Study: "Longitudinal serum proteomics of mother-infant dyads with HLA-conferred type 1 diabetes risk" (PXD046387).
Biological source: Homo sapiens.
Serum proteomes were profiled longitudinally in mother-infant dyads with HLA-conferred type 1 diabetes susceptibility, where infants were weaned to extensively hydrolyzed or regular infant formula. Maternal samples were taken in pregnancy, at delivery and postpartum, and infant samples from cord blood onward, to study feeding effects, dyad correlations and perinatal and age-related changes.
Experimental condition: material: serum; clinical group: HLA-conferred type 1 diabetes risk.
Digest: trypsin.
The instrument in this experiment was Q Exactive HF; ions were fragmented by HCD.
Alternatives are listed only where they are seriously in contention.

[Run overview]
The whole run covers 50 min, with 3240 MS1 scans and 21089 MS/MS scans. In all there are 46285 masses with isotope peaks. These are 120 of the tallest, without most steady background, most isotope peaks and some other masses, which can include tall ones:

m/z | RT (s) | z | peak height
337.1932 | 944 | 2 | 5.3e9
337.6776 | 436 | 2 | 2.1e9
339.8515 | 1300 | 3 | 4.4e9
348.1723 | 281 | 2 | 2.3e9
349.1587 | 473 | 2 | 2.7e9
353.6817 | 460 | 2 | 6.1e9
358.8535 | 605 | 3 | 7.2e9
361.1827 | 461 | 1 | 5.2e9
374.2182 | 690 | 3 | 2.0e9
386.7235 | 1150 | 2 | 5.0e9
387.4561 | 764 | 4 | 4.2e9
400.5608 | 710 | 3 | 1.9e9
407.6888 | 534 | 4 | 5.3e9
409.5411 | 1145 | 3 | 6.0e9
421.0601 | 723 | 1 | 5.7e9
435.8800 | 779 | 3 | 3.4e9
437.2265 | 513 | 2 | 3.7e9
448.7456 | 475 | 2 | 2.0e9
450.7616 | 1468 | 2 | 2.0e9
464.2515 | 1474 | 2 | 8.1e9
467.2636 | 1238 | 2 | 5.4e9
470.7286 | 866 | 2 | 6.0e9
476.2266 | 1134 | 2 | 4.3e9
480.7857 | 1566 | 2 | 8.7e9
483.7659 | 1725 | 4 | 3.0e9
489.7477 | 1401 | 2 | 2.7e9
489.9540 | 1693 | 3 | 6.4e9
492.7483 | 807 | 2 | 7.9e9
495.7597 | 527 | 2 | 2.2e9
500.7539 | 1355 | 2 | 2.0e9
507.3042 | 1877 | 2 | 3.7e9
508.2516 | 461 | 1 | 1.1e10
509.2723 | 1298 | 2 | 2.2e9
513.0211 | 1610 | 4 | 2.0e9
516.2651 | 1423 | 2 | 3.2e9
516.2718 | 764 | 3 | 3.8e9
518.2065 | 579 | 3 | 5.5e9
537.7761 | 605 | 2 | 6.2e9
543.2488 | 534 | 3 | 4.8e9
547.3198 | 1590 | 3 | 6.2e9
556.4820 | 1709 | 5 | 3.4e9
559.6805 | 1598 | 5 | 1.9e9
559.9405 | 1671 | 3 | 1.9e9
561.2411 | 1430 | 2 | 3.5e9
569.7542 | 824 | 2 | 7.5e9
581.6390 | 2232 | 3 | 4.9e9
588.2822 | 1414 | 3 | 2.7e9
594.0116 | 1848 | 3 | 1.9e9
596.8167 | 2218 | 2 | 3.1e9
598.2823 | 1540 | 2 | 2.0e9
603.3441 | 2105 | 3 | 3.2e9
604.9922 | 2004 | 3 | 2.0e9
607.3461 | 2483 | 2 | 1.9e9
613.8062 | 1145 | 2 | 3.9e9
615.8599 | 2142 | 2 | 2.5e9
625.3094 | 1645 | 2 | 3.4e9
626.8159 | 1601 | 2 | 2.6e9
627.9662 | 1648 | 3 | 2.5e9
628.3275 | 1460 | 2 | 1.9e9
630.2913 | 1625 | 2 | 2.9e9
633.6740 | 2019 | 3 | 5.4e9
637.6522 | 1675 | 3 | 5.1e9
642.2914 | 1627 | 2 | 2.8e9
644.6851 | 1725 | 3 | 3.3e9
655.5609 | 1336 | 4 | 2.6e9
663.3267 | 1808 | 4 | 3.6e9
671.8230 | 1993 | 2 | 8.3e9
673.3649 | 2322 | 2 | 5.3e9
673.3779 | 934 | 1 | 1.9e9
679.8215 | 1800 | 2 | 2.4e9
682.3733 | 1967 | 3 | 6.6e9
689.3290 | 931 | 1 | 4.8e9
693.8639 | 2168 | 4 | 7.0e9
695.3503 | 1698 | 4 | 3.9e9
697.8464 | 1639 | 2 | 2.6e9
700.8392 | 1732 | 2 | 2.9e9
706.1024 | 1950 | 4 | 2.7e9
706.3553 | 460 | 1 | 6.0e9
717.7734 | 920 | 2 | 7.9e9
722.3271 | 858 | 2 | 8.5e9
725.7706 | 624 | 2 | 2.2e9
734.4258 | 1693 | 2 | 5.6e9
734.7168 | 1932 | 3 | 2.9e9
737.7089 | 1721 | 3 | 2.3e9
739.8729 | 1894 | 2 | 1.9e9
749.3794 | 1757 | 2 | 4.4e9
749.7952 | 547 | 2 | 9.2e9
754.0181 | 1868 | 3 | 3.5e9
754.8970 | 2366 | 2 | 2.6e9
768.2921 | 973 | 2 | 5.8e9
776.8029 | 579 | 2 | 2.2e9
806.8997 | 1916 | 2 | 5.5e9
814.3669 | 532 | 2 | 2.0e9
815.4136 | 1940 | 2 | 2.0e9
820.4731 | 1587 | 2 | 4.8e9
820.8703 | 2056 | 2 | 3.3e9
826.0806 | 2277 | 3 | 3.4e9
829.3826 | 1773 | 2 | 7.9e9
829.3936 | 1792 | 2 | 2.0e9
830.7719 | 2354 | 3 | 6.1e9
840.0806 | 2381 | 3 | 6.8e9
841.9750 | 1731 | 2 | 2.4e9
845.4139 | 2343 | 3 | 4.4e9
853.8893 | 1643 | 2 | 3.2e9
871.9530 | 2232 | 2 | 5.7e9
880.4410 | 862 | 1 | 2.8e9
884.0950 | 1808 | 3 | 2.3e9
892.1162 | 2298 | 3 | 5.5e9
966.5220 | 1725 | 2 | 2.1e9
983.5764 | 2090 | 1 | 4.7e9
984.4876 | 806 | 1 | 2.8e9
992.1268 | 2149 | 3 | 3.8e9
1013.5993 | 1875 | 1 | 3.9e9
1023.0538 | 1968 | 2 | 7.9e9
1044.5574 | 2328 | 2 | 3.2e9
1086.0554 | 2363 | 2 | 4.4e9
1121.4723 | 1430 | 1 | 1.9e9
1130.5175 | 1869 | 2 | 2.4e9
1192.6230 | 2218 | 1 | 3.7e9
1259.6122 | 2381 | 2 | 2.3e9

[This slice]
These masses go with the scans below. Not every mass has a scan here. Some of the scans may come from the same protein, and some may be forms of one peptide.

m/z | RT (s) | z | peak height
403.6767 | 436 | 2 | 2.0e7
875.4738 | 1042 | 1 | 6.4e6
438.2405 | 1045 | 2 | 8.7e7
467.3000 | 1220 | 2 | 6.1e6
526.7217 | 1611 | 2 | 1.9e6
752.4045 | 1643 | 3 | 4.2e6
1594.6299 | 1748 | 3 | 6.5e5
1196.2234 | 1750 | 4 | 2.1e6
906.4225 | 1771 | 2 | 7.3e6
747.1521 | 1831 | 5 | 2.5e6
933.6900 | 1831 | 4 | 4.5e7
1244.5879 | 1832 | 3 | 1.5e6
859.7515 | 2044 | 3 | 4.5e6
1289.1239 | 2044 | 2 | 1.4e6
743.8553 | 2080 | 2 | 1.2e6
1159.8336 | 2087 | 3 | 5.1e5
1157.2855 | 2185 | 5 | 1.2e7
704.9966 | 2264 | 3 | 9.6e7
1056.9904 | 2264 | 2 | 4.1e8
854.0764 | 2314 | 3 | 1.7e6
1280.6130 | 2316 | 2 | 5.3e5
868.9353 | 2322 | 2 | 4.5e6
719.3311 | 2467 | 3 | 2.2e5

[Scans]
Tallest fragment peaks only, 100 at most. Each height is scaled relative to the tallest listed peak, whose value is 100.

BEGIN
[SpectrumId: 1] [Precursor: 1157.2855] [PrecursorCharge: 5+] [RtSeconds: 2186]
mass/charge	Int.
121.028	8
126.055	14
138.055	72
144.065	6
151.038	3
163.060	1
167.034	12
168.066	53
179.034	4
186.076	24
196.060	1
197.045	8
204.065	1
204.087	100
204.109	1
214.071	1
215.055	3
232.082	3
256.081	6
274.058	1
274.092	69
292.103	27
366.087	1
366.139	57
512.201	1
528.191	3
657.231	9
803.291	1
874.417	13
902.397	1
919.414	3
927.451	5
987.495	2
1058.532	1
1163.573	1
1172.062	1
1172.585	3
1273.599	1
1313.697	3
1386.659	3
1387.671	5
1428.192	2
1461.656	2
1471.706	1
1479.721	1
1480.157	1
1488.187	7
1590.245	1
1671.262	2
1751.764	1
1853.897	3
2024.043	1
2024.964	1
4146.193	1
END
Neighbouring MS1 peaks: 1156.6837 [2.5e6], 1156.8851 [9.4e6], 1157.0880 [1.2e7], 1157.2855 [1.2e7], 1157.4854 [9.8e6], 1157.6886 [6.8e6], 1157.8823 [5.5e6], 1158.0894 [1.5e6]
Likeliest peptide: NISDGFDGIPDNVDAALALPAHSYSGR carrying about 3010 Da of N-glycan of unsettled composition, highly likely, 90%
Source protein: Vitronectin (VTN, P04004)
Matched peaks: ox HexNAc fragment (138.055); ox HexNAc fragment (144.065); ox HexNAc-2H2O (168.066); ox HexNAc-H2O (186.076); ox HexNAc (204.087); ox HexHexNAc (366.139); ox HexHexNAcFuc (512.201); ox Hex2HexNAc (528.191); y8 (874.417); b9-NH3 (902.397); b9 (919.414); y18^2 (927.451); y9 (987.495); y10 (1058.532); y23-NH3^2 (1163.573); y23^2 (1172.062); y13 (1313.697); Y0^2 (1386.659); Y1^2 (1488.187); Y4^2 (1751.764); y18 (1853.897); y20 (2024.043)

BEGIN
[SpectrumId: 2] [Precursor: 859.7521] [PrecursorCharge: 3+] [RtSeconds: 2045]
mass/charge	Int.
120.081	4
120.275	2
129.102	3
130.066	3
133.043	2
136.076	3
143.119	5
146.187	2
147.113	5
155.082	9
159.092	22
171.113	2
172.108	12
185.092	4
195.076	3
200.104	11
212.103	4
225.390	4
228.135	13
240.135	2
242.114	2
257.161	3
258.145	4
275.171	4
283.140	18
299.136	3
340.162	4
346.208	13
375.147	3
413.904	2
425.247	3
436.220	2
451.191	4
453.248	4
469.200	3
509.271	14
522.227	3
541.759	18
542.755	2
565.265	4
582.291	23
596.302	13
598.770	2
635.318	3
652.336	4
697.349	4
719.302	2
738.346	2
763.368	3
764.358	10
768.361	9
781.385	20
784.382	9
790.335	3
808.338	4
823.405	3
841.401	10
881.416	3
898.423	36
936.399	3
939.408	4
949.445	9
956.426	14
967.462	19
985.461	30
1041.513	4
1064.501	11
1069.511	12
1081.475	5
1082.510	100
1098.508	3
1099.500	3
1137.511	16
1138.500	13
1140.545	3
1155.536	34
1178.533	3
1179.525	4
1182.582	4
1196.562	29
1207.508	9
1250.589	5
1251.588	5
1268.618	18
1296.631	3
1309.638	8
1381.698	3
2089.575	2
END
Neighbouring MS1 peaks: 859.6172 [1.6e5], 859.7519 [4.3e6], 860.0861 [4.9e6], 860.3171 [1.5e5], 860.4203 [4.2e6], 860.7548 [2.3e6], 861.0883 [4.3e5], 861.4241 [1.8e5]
Likeliest peptide: QAPGQGLEWMGIINPSGGSTSYAQK, almost certain, 99%
Source protein: Immunoglobulin heavy variable 1-46 (IGHV1-46, P01743)
Matched peaks: y1-H2O (129.102); Imm-Y (136.076); internal GL-CO (143.119); y1 (147.113); internal PG (155.082); Imm-W (159.092); internal GL (171.113); a2 (172.108); internal PS (185.092); b2 (200.104); internal NP (212.103); internal IN (228.135); internal PSG (242.114); y2-H2O (257.161); y2-NH3 (258.145); y2 (275.171); internal PGQ (283.140); internal NPS (299.136); internal PGQG (340.162); y3 (346.208); internal WMG (375.147); internal PGQGL (453.248); y4 (509.271); b6-NH3 (522.227); y11^2 (541.759); internal PGQGLE (582.291); y5 (596.302); y12^2 (598.770); b7-NH3 (635.318); b7 (652.336); y6 (697.349); b8-H2O (763.368); b8-NH3 (764.358); b8 (781.385); y7 (784.382); y8-H2O (823.405); y8 (841.401); y9-NH3 (881.416); y9 (898.423); b9-H2O (949.445); b9 (967.462); y10 (985.461); y11-H2O (1064.501); b10-NH3 (1081.475); y11 (1082.510); b10 (1098.508); b11-H2O (1137.511); b11-NH3 (1138.500); b11 (1155.536); y12-H2O (1178.533); y12-NH3 (1179.525); y12 (1196.562); b12-H2O (1250.589); b12-NH3 (1251.588); b12 (1268.618); y13 (1309.638); b13 (1381.698)

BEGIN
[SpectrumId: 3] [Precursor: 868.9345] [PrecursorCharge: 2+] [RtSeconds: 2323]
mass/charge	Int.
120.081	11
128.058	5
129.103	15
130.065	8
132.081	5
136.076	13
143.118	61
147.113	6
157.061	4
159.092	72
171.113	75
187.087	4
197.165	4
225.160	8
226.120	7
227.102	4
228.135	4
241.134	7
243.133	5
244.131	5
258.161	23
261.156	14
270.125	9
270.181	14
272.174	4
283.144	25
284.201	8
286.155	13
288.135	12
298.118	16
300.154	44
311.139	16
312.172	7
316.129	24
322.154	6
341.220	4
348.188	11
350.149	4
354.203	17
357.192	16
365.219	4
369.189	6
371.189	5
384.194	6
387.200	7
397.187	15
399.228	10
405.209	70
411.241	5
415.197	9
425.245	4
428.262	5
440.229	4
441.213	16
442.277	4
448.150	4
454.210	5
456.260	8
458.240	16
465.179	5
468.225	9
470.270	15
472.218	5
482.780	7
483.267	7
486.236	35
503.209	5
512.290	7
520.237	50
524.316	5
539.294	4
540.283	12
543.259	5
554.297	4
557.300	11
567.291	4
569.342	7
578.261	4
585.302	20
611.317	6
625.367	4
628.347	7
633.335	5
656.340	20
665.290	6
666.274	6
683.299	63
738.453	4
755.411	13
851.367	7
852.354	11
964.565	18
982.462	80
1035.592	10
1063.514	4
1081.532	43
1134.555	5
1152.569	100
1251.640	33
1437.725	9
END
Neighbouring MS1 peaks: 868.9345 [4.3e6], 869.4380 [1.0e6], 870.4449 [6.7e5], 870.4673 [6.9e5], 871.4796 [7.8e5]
Likeliest peptide: GLEWVAVIWYDGSNK, almost certain, 99%
Source protein: Immunoglobulin heavy variable 3-33 (IGHV3-33, P01772)
Matched peaks: y1-H2O (129.103); Imm-Y (136.076); a2 (143.118); y1 (147.113); Imm-W (159.092); b2 (171.113); internal LE (243.133); y2-NH3 (244.131); internal WV-CO (258.161); y2 (261.156); internal VAV (270.181); internal WV (286.155); internal EW-CO (288.135); internal EW-H2O (298.118); b3 (300.154); internal EW (316.129); internal WY-CO (322.154); y3 (348.188); internal WY (350.149); internal WVA (357.192); y4-H2O (387.200); internal EWV-H2O (397.187); y4 (405.209); internal EWV (415.197); internal WVAV (456.260); a4 (458.240); internal WYD (465.179); b4-H2O (468.225); b4 (486.236); y5-NH3 (503.209); y5 (520.237); b5-H2O (567.291); internal IWYD (578.261); b5 (585.302); a6 (628.347); b6 (656.340); y6-H2O (665.290); y6-NH3 (666.274); y6 (683.299); b7 (755.411); y7-H2O (851.367); y7-NH3 (852.354); y8 (982.462); y9-H2O (1063.514); y9 (1081.532); y10-H2O (1134.555); y10 (1152.569); y11 (1251.640); y12 (1437.725)

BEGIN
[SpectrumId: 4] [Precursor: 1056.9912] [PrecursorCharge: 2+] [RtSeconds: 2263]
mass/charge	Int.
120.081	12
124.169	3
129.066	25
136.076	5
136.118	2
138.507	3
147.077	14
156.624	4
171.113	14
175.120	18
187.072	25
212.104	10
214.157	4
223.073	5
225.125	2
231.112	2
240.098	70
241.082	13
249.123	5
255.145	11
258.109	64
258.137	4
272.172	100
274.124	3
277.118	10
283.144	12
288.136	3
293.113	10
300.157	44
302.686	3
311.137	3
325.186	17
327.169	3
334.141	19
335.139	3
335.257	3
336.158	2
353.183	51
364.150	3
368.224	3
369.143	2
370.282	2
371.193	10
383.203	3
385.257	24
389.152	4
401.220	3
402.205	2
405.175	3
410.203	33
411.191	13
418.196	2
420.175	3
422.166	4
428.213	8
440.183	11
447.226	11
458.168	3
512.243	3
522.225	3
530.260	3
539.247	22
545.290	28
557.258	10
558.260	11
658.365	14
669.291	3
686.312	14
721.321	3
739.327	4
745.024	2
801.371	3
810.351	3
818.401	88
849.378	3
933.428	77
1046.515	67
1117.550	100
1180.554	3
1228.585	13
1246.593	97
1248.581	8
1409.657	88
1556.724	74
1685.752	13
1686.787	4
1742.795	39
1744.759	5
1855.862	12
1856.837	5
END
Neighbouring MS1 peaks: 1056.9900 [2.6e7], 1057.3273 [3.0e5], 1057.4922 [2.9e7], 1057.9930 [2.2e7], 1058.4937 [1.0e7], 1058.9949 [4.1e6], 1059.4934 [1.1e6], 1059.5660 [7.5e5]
Likeliest peptide: EQLGEFYEALDC[Carbamidomethyl]LC[Carbamidomethyl]IPR, almost certain, 99%
Source protein: Alpha-1-acid glycoprotein 2 (ORM2, P19652)
Matched peaks: Imm-F (120.081); Imm-Y (136.076); internal LG (171.113); y1 (175.120); internal GE (187.072); b2-H2O (240.098); b2-NH3 (241.082); internal EF-CO (249.123); y2-NH3 (255.145); b2 (258.109); y2 (272.172); internal C[Carbamidomethyl]L (274.124); internal EF (277.118); internal FY-CO (283.144); internal YE (293.113); internal LGE (300.157); internal FY (311.137); internal GEF (334.141); b3-H2O (353.183); internal YEA (364.150); b3 (371.193); y3 (385.257); internal LDC[Carbamidomethyl] (389.152); b4-H2O (410.203); b4-NH3 (411.191); b4 (428.213); internal EFY (440.183); internal LGEF (447.226); b5-H2O (539.247); y4 (545.290); b5 (557.258); y5 (658.365); b6-H2O (686.312); y6-NH3 (801.371); y6 (818.401); b7-H2O (849.378); y7 (933.428); y8 (1046.515); y9 (1117.550); b10 (1180.554); y10-H2O (1228.585); y10 (1246.593); y11 (1409.657); y12 (1556.724); y14 (1742.795); y15 (1855.862)

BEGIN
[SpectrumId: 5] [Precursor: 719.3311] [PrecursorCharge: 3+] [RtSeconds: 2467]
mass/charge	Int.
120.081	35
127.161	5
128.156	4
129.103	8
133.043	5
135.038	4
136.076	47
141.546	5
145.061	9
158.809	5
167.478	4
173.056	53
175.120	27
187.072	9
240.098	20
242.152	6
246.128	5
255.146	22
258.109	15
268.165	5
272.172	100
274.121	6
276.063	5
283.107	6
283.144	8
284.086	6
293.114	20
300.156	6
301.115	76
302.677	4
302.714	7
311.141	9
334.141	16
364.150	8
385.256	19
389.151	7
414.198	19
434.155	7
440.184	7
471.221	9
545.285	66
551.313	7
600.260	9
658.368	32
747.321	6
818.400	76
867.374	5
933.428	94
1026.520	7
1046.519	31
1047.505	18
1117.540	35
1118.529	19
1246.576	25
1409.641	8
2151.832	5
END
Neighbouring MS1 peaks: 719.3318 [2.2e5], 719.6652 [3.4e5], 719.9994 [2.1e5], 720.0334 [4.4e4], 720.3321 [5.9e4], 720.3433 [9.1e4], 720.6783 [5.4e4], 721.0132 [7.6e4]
Compared with scan 4, this peptide measures about 43.00 Da heavier. The peaks in common include scan 4's y4, y5, y6, y7, y8, y9, y10 and y11. Shifted by that mass: scan 4's b2 to 301.115, b3 to 414.198, b4 to 471.221, b5 to 600.260.
Likeliest peptide: [Carbamyl]-EQLGEFYEALDC[Carbamidomethyl]LC[Carbamidomethyl]IPR, highly likely, 90%
Source protein: Alpha-1-acid glycoprotein 2 (ORM2, P19652)
Matched peaks: Imm-F (120.081); Imm-C(cam) (133.043); Imm-Y (136.076); a1 (145.061); b1 (173.056); y1 (175.120); internal GE (187.072); internal QL (242.152); internal C[Carbamidomethyl]L-CO (246.128); y2-NH3 (255.146); y2 (272.172); internal C[Carbamidomethyl]L (274.121); internal DC[Carbamidomethyl] (276.063); b2-H2O (283.107); internal FY-CO (283.144); b2-NH3 (284.086); internal YE (293.114); internal LGE (300.156); b2 (301.115); internal FY (311.141); internal GEF (334.141); internal YEA (364.150); y3 (385.256); internal LDC[Carbamidomethyl] (389.151); b3 (414.198); internal C[Carbamidomethyl]LC[Carbamidomethyl] (434.155); internal EFY (440.184); b4 (471.221); y4 (545.285); b5 (600.260); y5 (658.368); b6 (747.321); y6 (818.400); y7 (933.428); y8 (1046.519); y9 (1117.540); y10 (1246.576); y11 (1409.641)

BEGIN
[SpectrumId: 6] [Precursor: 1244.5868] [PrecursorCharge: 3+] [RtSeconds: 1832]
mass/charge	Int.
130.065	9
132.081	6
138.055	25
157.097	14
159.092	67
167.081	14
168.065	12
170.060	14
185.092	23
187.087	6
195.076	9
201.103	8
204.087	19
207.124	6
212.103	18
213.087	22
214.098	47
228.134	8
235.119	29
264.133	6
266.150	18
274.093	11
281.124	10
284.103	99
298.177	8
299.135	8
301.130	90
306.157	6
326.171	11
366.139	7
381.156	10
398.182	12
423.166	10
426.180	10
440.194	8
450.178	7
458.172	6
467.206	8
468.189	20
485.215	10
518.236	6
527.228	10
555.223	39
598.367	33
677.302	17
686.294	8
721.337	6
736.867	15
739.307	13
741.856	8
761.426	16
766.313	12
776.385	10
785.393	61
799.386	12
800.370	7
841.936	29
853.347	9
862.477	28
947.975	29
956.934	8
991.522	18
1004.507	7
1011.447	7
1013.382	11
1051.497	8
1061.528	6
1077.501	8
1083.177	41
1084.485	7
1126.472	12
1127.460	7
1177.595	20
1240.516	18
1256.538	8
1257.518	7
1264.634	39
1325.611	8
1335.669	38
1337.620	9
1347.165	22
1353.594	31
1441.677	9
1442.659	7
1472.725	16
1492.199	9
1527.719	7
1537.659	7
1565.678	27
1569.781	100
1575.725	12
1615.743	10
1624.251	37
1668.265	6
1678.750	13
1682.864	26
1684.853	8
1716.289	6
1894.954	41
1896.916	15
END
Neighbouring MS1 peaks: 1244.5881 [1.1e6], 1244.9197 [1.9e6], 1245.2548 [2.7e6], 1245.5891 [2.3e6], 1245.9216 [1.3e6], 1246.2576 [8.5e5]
Likeliest peptide: WNPSPPAC[Carbamidomethyl]EPNSC[Carbamidomethyl]INLPDIPHASWETYPRPTK, almost certain, 99%
Source protein: C4b-binding protein alpha chain (C4BPA, P04003)
Matched peaks: internal PS-CO (157.097); Imm-W (159.092); internal PS-H2O (167.081); internal PS (185.092); internal PH-CO (207.124); internal NP (212.103); internal PD (213.087); internal IN (228.134); internal PH (235.119); internal PPA (266.150); internal NPS-H2O (281.124); b2-NH3 (284.103); internal NPS (299.135); b2 (301.130); internal PHA (306.157); internal LPD (326.171); b3-NH3 (381.156); b3 (398.182); internal PPAC[Carbamidomethyl] (426.180); internal PAC[Carbamidomethyl]E (458.172); b4-H2O (467.206); b4-NH3 (468.189); b4 (485.215); internal PPAC[Carbamidomethyl]E (555.223); y5 (598.367); internal PNSC[Carbamidomethyl]IN (686.294); y12^2 (736.867); y6 (761.426); y13-H2O^2 (776.385); y13^2 (785.393); y14^2 (841.936); y7 (862.477); y16^2 (947.975); y8 (991.522); y9 (1177.595); y10 (1264.634); y11 (1335.669); y23^2 (1347.165); y12 (1472.725); y13 (1569.781); y28-NH3^2 (1615.743); y14 (1682.864); y16 (1894.954)

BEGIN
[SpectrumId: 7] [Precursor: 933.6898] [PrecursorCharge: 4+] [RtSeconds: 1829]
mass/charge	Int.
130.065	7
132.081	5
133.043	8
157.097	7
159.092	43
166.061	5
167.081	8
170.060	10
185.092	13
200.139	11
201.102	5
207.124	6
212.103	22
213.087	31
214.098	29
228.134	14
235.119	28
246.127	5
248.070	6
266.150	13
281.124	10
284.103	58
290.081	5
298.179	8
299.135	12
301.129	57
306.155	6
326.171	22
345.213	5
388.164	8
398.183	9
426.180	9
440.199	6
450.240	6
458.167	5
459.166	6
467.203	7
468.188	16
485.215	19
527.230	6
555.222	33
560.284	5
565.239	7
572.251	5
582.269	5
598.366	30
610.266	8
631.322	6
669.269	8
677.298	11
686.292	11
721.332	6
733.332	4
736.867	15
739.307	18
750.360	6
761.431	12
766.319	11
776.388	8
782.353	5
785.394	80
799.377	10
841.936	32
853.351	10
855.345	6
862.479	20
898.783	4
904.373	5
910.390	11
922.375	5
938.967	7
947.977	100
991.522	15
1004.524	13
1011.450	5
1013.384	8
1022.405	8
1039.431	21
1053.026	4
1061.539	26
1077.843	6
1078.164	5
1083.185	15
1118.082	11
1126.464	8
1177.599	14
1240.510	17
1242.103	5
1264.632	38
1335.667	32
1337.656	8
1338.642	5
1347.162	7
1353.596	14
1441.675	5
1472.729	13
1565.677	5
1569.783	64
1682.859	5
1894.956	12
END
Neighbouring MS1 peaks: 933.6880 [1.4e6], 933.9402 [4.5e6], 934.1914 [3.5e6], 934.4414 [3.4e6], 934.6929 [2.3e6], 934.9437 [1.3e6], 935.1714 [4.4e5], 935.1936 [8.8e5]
Same neutral mass as scan 6, in a different charge state and at about the same time. Shared peaks include scan 6's y12^2, y13, y13^2, y14, y14^2, y16, y16^2 and y23^2.
Likeliest peptide: WNPSPPAC[Carbamidomethyl]EPNSC[Carbamidomethyl]INLPDIPHASWETYPRPTK, almost certain, 99%
Source protein: C4b-binding protein alpha chain (C4BPA, P04003)
Matched peaks: Imm-C(cam) (133.043); internal PS-CO (157.097); Imm-W (159.092); internal PS-H2O (167.081); internal PS (185.092); internal IN-CO (200.139); internal PH-CO (207.124); internal NP (212.103); internal PD (213.087); internal IN (228.134); internal PH (235.119); internal SC[Carbamidomethyl] (248.070); internal PPA (266.150); internal NPS-H2O (281.124); b2-NH3 (284.103); internal C[Carbamidomethyl]E (290.081); internal NPS (299.135); b2 (301.129); internal PHA (306.155); internal LPD (326.171); y3 (345.213); internal C[Carbamidomethyl]IN (388.164); b3 (398.183); internal PPAC[Carbamidomethyl] (426.180); internal PAC[Carbamidomethyl]E (458.167); internal PNSC[Carbamidomethyl] (459.166); b4-H2O (467.203); b4-NH3 (468.188); b4 (485.215); internal PPAC[Carbamidomethyl]E (555.222); internal PDIPH (560.284); b5-NH3 (565.239); internal PNSC[Carbamidomethyl]I (572.251); b5 (582.269); y5 (598.366); internal PSPPAC[Carbamidomethyl] (610.266); internal PDIPHA (631.322); internal PAC[Carbamidomethyl]EPN (669.269); internal PNSC[Carbamidomethyl]IN (686.292); b7-NH3 (733.332); y12^2 (736.867); b7 (750.360); y6 (761.431); y13-H2O^2 (776.388); y13^2 (785.394); y14^2 (841.936); y7 (862.479); b8 (910.390); y16-H2O^2 (938.967); y16^2 (947.977); y8 (991.522); y17^2 (1004.524); b9-NH3 (1022.405); b9 (1039.431); y18-NH3^2 (1053.026); y18^2 (1061.539); y28^3 (1083.185); y19^2 (1118.082); y9 (1177.599); y10 (1264.632); y11 (1335.667); y23-NH3^2 (1338.642); y23^2 (1347.162); y12 (1472.729); y13 (1569.783); y14 (1682.859); y16 (1894.956)

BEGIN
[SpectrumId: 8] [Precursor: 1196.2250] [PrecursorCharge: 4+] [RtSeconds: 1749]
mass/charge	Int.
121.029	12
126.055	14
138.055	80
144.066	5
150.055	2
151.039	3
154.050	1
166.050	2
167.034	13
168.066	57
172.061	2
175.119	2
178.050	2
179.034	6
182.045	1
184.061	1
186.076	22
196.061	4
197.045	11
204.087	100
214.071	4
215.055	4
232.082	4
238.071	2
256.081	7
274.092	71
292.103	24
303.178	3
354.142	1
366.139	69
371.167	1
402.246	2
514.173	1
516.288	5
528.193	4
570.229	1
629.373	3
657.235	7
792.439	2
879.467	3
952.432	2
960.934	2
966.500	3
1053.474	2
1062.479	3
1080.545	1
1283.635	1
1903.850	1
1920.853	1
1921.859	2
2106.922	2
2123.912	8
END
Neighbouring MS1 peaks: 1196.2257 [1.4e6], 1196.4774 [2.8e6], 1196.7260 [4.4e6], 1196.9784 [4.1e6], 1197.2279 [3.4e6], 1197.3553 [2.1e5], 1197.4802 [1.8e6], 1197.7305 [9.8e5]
Likeliest peptide: QNQC[Carbamidomethyl]FYNSSYLNVQR, carrying an N-glycan of composition HexNAc5Hex6NeuAc3 (+2861.000 Da) at an undetermined site, highly likely, 90%
Source protein: Alpha-1-acid glycoprotein 2 (ORM2, P19652)
Matched peaks: ox HexNAc fragment (138.055); ox HexNAc fragment (144.066); ox HexNAc-2H2O (168.066); y1 (175.119); ox HexNAc-H2O (186.076); ox HexNAc (204.087); ox NeuAc-H2O (274.092); ox NeuAc (292.103); y2 (303.178); b3-NH3 (354.142); ox HexHexNAc (366.139); b3 (371.167); y3 (402.246); b4-NH3 (514.173); y4 (516.288); ox Hex2HexNAc (528.193); y5 (629.373); ox HexHexNAcNeuAc (657.235); y6 (792.439); y7 (879.467); Y0^2 (960.934); y8 (966.500); Y1^2 (1062.479); y9 (1080.545); Y0 (1920.853); Y0 isotope (1921.859)

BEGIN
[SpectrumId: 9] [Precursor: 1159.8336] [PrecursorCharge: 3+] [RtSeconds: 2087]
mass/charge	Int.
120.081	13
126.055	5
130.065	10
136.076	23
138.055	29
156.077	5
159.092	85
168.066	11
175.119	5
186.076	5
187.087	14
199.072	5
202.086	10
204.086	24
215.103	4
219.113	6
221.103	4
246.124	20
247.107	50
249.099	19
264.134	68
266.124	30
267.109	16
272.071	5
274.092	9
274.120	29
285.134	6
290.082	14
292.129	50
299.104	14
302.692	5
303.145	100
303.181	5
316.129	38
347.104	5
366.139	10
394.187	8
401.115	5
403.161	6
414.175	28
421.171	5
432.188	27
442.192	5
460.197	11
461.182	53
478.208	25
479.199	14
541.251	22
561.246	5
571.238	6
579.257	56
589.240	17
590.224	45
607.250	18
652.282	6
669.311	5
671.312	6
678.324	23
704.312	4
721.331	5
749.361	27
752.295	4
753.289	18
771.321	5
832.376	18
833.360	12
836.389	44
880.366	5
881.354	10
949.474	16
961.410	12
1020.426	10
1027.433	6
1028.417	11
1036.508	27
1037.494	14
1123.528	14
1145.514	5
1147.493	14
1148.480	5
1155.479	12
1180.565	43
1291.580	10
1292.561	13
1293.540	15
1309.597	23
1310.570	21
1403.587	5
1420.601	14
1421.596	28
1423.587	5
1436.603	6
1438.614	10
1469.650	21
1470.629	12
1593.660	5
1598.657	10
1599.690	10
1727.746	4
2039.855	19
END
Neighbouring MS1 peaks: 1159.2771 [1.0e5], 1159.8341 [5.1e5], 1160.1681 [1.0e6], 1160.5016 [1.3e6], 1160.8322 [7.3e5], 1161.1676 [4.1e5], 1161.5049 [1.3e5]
Likeliest peptide: QYWEYQFQHQPSQEEC[Carbamidomethyl]EGSSLSAVFEHF, almost certain, 99%
Source protein: Vitronectin (VTN, P04004)
Matched peaks: Imm-F (120.081); Imm-Y (136.076); Imm-W (159.092); internal EH-H2O (249.099); a2 (264.134); internal QH (266.124); internal EH (267.109); internal EC[Carbamidomethyl]-H2O (272.071); b2-H2O (274.120); y2-H2O (285.134); internal EC[Carbamidomethyl] (290.082); b2 (292.129); y2 (303.145); internal WE (316.129); internal C[Carbamidomethyl]EG (347.104); internal EYQ-H2O (403.161); y3-H2O (414.175); internal EYQ (421.171); y3 (432.188); internal PSQE (442.192); b3-H2O (460.197); b3-NH3 (461.182); b3 (478.208); internal QFQH (541.251); y4-H2O (561.246); internal PSQEE (571.238); y4 (579.257); b4-H2O (589.240); b4-NH3 (590.224); b4 (607.250); y5 (678.324); y6 (749.361); b5-H2O (752.295); b5-NH3 (753.289); y7 (836.389); b6-H2O (880.366); b6-NH3 (881.354); y8 (949.474); y18^2 (1020.426); b7-H2O (1027.433); b7-NH3 (1028.417); y9 (1036.508); y10 (1123.528); b8-H2O (1155.479); y11 (1180.565); y12-H2O (1291.580); b9-H2O (1292.561); b9-NH3 (1293.540); y12 (1309.597); b9 (1310.570); b10-H2O (1420.601); b10-NH3 (1421.596); b10 (1438.614); y13 (1469.650); y26^2 (1593.660); y14 (1598.657); y15 (1727.746); y18 (2039.855)

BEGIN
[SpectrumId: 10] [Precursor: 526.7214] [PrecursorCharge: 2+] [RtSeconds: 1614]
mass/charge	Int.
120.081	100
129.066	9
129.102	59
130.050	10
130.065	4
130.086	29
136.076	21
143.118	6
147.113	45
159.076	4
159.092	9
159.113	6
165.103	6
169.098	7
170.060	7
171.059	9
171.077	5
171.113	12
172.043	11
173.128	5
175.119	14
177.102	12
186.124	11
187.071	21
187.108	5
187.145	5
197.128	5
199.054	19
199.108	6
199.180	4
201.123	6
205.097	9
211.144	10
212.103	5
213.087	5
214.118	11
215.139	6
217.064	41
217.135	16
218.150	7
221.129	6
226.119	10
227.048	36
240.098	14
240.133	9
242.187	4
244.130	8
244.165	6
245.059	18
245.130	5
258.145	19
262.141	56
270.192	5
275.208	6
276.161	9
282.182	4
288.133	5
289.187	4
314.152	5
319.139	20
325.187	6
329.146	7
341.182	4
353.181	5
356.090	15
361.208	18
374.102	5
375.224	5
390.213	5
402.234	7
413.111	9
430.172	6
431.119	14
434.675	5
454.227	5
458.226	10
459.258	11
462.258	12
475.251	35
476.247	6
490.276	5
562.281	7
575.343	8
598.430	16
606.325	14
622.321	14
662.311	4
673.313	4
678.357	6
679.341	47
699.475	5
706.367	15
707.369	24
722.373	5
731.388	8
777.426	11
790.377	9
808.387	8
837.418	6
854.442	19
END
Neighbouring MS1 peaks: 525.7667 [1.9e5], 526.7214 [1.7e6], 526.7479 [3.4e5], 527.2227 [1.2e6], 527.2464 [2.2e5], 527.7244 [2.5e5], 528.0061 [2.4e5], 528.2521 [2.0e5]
Likeliest peptide: C[Pyro-carbamidomethyl]TEGFNVDK, more likely than not, 75%; none of these, less likely, 25%
Source protein: Vitronectin (VTN, P04004), if the peptide is right
Matched peaks: Imm-F (120.081); y1-H2O (129.102); y1-NH3 (130.086); y1 (147.113); internal EG-CO (159.076); internal GF-CO (177.102); internal NV-CO (186.124); internal EG (187.071); internal GF (205.097); internal NV (214.118); a2 (217.064); b2-H2O (227.048); y2-H2O (244.130); b2 (245.059); y2 (262.141); internal GFN (319.139); internal NVD (329.146); b3-H2O (356.090); y3 (361.208); b3 (374.102); b4-H2O (413.111); b4 (431.119); y4-NH3 (458.226); y4 (475.251); y5 (622.321); y6-NH3 (662.311); y6 (679.341); y7-H2O (790.377); y7 (808.387)

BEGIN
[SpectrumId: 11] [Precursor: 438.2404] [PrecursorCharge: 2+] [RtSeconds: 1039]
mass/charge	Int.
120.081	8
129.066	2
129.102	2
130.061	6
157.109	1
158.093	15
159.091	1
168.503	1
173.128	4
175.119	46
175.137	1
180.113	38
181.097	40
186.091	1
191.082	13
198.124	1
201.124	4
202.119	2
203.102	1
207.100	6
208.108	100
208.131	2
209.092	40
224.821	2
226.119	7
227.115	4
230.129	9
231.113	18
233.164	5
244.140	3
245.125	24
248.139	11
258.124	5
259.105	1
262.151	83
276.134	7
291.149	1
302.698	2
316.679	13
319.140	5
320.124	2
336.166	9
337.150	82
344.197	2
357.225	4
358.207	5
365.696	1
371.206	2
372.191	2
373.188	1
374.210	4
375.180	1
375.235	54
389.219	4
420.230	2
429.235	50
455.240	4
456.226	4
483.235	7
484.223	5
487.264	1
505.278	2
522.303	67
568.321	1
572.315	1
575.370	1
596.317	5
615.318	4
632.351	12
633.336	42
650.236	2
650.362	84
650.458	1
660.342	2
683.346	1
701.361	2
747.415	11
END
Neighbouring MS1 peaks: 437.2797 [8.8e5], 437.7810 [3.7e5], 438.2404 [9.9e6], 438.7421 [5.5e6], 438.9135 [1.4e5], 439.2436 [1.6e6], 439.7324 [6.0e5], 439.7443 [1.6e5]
Likeliest peptide: QPQFISR, almost certain, 99%
Source protein: Vitronectin (VTN, P04004) (or a close relative)
Matched peaks: Imm-F (120.081); y1-H2O (157.109); y1-NH3 (158.093); internal IS-CO (173.128); y1 (175.119); a2 (198.124); internal IS (201.124); b2-H2O (208.108); b2-NH3 (209.092); b2 (226.119); y2-H2O (244.140); y2-NH3 (245.125); internal QF-CO (248.139); y2 (262.151); internal QF (276.134); y5-H2O^2 (316.679); b3-H2O (336.166); b3-NH3 (337.150); y3-H2O (357.225); y3-NH3 (358.207); y6-NH3^2 (365.696); internal PQF (373.188); y6^2 (374.210); y3 (375.235); internal QFI (389.219); p-H2O^2 (429.235); b4-H2O (483.235); b4-NH3 (484.223); y4-NH3 (505.278); y4 (522.303); b5-H2O (596.317); y5-H2O (632.351); y5-NH3 (633.336); y5 (650.362); b6-H2O (683.346); b6 (701.361); y6 (747.415)

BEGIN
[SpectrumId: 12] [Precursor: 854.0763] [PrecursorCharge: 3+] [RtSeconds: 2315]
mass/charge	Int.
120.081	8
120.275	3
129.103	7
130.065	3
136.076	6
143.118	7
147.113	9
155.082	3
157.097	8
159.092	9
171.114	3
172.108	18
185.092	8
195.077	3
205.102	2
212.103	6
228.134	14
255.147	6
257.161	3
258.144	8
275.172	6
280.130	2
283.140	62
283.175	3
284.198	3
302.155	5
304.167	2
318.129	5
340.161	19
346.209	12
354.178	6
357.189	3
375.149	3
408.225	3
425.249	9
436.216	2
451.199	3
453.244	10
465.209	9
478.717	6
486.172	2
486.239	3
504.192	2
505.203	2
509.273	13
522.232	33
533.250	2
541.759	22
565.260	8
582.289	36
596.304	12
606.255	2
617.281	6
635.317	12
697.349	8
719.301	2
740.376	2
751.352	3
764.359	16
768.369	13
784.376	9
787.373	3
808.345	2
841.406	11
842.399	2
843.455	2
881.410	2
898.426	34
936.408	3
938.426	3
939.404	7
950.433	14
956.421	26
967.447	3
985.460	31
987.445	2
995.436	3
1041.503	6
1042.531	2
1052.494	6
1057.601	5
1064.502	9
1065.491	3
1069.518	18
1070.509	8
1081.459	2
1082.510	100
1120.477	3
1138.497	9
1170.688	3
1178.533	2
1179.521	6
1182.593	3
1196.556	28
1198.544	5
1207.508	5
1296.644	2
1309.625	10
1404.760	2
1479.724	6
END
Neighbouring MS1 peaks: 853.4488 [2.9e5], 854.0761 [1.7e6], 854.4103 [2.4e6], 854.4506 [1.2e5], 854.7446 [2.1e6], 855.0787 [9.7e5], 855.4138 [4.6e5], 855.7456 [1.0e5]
Compared with scan 2, the neutral mass is about 17.03 Da lighter. Recurring here: that scan's y7, y8, y9, y10, y11, y11^2, y12 and y13. Shifted by that mass: scan 2's b7 to 635.317, b8 to 764.359, b9 to 950.433, b11 to 1138.497.
Likeliest peptide: [Gln->pyro-Glu]-QAPGQGLEWMGIINPSGGSTSYAQK, almost certain, 99%
Source protein: Immunoglobulin heavy variable 1-46 (IGHV1-46, P01743)
Matched peaks: y1-H2O (129.103); Imm-Y (136.076); internal GL-CO (143.118); y1 (147.113); a2 (155.082); internal PS-CO (157.097); Imm-W (159.092); internal GL (171.114); internal PS (185.092); internal NP (212.103); internal IN (228.134); y2-H2O (257.161); y2-NH3 (258.144); y2 (275.172); b3 (280.130); internal PGQ (283.140); internal GII (284.198); internal MGI (302.155); internal WM (318.129); internal PGQG (340.161); y3 (346.209); internal APGQ (354.178); internal WMG (375.149); internal PGQGL (453.244); b5 (465.209); internal EWMG (504.192); b6-NH3 (505.203); y4 (509.273); b6 (522.232); y11-NH3^2 (533.250); y11^2 (541.759); internal PGQGLE (582.289); y5 (596.304); b7 (635.317); y6 (697.349); y15^2 (740.376); b8 (764.359); y7 (784.376); y8 (841.406); y9-NH3 (881.410); y9 (898.426); b9 (950.433); y10-H2O (967.447); y10 (985.460); y11-H2O (1064.502); y11-NH3 (1065.491); y11 (1082.510); b11-H2O (1120.477); b11 (1138.497); y12-H2O (1178.533); y12-NH3 (1179.521); y12 (1196.556); y13 (1309.625); y15 (1479.724)

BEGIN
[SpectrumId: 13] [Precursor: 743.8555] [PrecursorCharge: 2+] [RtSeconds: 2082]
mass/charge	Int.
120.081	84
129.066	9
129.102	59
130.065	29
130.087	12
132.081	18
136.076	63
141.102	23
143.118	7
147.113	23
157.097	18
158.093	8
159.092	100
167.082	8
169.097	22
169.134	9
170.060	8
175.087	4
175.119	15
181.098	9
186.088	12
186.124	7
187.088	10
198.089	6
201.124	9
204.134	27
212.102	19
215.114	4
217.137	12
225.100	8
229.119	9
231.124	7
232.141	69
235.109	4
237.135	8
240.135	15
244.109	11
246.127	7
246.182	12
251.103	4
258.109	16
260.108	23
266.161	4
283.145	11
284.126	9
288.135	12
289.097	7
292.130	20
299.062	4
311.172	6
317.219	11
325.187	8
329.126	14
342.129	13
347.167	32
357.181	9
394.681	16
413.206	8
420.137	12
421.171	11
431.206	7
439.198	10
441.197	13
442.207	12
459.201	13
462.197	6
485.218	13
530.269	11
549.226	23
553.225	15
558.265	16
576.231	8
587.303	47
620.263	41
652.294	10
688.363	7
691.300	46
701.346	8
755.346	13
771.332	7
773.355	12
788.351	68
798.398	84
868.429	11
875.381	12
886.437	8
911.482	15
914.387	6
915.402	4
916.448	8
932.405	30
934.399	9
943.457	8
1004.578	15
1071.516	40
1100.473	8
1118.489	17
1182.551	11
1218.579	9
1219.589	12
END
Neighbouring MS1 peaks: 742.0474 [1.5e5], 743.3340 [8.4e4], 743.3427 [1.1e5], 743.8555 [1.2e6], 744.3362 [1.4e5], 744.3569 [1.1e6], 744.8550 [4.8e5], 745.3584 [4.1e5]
Likeliest peptide: [Carbamyl]-LMQC[Carbamidomethyl]LPNPEDVK, highly likely, 90%
Source protein: C4b-binding protein alpha chain (C4BPA, P04003)
Matched peaks: a1 (129.102); y1-NH3 (130.087); y1 (147.113); b1 (157.097); y2 (246.182); b2 (288.135); b4 (576.231); y5 (587.303); y6 (701.346); y7 (798.398); y8 (911.482); y9 (1071.516); y10-NH3 (1182.551)

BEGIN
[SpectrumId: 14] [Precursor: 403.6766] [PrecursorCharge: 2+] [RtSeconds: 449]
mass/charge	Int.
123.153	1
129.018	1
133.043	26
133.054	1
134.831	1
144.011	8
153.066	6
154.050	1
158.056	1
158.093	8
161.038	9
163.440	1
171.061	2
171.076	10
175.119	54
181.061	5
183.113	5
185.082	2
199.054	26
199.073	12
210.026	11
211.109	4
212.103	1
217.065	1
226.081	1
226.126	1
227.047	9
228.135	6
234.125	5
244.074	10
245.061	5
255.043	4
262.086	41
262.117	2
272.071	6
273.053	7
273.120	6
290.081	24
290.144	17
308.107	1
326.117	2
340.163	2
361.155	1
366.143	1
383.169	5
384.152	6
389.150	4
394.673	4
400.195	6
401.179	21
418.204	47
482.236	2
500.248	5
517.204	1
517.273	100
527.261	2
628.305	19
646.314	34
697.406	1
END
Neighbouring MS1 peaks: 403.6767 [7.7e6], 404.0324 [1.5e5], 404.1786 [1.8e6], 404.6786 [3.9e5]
Likeliest peptide: EMQAGDR, about even, 60%; none of these, about even, 40%
Source protein: Heat shock 70 kDa protein 12B (HSPA12B, Q96MM6), if the peptide is right
Matched peaks: y1-NH3 (158.093); y1 (175.119); y2-NH3 (273.120); y2 (290.144); a3 (361.155); b3 (389.150); p-H2O^2 (394.673); y4-H2O (400.195); y4-NH3 (401.179); y4 (418.204); b5 (517.204)

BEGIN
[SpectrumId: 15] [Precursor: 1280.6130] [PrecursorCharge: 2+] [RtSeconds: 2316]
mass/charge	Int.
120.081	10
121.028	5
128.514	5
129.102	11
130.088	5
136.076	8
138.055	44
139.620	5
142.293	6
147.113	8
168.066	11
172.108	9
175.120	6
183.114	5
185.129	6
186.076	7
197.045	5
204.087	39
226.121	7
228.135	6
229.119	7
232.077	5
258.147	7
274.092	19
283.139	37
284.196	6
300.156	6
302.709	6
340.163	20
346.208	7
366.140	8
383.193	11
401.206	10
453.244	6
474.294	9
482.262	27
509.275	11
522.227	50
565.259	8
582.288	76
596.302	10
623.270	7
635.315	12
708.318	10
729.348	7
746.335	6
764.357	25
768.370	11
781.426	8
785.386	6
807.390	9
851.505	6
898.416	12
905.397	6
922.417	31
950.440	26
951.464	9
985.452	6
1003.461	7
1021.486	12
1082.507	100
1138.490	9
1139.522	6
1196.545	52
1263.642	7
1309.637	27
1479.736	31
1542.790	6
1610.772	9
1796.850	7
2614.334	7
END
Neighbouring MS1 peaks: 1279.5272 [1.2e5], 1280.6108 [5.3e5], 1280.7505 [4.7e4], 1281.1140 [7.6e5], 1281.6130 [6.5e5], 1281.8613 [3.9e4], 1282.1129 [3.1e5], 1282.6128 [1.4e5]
Same neutral mass as scan 12, at another charge and at about the same time. Shared peaks include scan 12's y4, y5, y9, y10, y11, y12, y13 and y15.
Likeliest peptide: [Gln->pyro-Glu]-QAPGQGLEWMGIINPSGGSTSYAQK, almost certain, 99%
Source protein: Immunoglobulin heavy variable 1-46 (IGHV1-46, P01743)
Matched peaks: y1-H2O (129.102); y1-NH3 (130.088); Imm-Y (136.076); y1 (147.113); internal IN (228.135); y2-NH3 (258.147); internal PGQ (283.139); internal GII (284.196); internal GLE (300.156); internal PGQG (340.163); y3 (346.208); internal PGQGL (453.244); y4 (509.275); b6 (522.227); internal PGQGLE (582.288); y5 (596.302); b7 (635.315); b8-H2O (746.335); b8 (764.357); y9 (898.416); b9 (950.440); y10 (985.452); y11 (1082.507); b11 (1138.490); y12 (1196.545); y13 (1309.637); y15 (1479.736); y16 (1610.772); y17 (1796.850)

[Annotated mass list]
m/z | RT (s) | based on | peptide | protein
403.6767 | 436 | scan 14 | EMQAGDR (uncertain) | HSPA12B, if the peptide is right
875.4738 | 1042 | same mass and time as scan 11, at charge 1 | QPQFISR | VTN (or a close relative)
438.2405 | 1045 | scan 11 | QPQFISR | VTN (or a close relative)
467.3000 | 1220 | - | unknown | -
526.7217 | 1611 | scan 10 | C[Pyro-carbamidomethyl]TEGFNVDK (uncertain) | VTN, if the peptide is right
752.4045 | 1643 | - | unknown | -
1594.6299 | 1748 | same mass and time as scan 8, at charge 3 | QNQC[Carbamidomethyl]FYNSSYLNVQR and an N-glycan of composition HexNAc5Hex6NeuAc3 (+2861.000 Da), position not fixed by the fragments | ORM2
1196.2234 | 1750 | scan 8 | QNQC[Carbamidomethyl]FYNSSYLNVQR with an N-glycan of composition HexNAc5Hex6NeuAc3 (+2861.000 Da); the site is not settled | ORM2
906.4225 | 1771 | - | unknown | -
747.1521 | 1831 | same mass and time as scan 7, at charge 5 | WNPSPPAC[Carbamidomethyl]EPNSC[Carbamidomethyl]INLPDIPHASWETYPRPTK | C4BPA
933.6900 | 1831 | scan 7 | WNPSPPAC[Carbamidomethyl]EPNSC[Carbamidomethyl]INLPDIPHASWETYPRPTK | C4BPA
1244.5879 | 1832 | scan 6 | WNPSPPAC[Carbamidomethyl]EPNSC[Carbamidomethyl]INLPDIPHASWETYPRPTK | C4BPA
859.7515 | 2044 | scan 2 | QAPGQGLEWMGIINPSGGSTSYAQK | IGHV1-46
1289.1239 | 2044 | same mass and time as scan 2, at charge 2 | QAPGQGLEWMGIINPSGGSTSYAQK | IGHV1-46
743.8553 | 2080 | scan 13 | [Carbamyl]-LMQC[Carbamidomethyl]LPNPEDVK | C4BPA
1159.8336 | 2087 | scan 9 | QYWEYQFQHQPSQEEC[Carbamidomethyl]EGSSLSAVFEHF | VTN
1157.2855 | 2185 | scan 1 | NISDGFDGIPDNVDAALALPAHSYSGR carrying about 3010 Da of N-glycan of unsettled composition | VTN
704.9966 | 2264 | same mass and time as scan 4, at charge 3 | EQLGEFYEALDC[Carbamidomethyl]LC[Carbamidomethyl]IPR | ORM2
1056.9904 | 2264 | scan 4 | EQLGEFYEALDC[Carbamidomethyl]LC[Carbamidomethyl]IPR | ORM2
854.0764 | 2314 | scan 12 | [Gln->pyro-Glu]-QAPGQGLEWMGIINPSGGSTSYAQK | IGHV1-46
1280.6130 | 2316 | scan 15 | [Gln->pyro-Glu]-QAPGQGLEWMGIINPSGGSTSYAQK | IGHV1-46
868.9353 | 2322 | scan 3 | GLEWVAVIWYDGSNK | IGHV3-33
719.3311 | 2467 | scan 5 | [Carbamyl]-EQLGEFYEALDC[Carbamidomethyl]LC[Carbamidomethyl]IPR | ORM2

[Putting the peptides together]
- Scans 1, 9 and 11: 3 peptides of Vitronectin (VTN, P04004). These scans cover residues 242-268, 278-305 and 331-337 of its 478 residues. 1 of the peptides could also come from a close relative. Scan 10 may belong here too.
- Scans 4, 5 and 8: 2 peptides of Alpha-1-acid glycoprotein 2 (ORM2, P19652). These scans cover residues 87-101 and 154-170 of its 201 residues.
- Scans 6, 7 and 13: 2 peptides of C4b-binding protein alpha chain (C4BPA, P04003). These scans cover residues 287-318 and 555-566 of its 597 residues.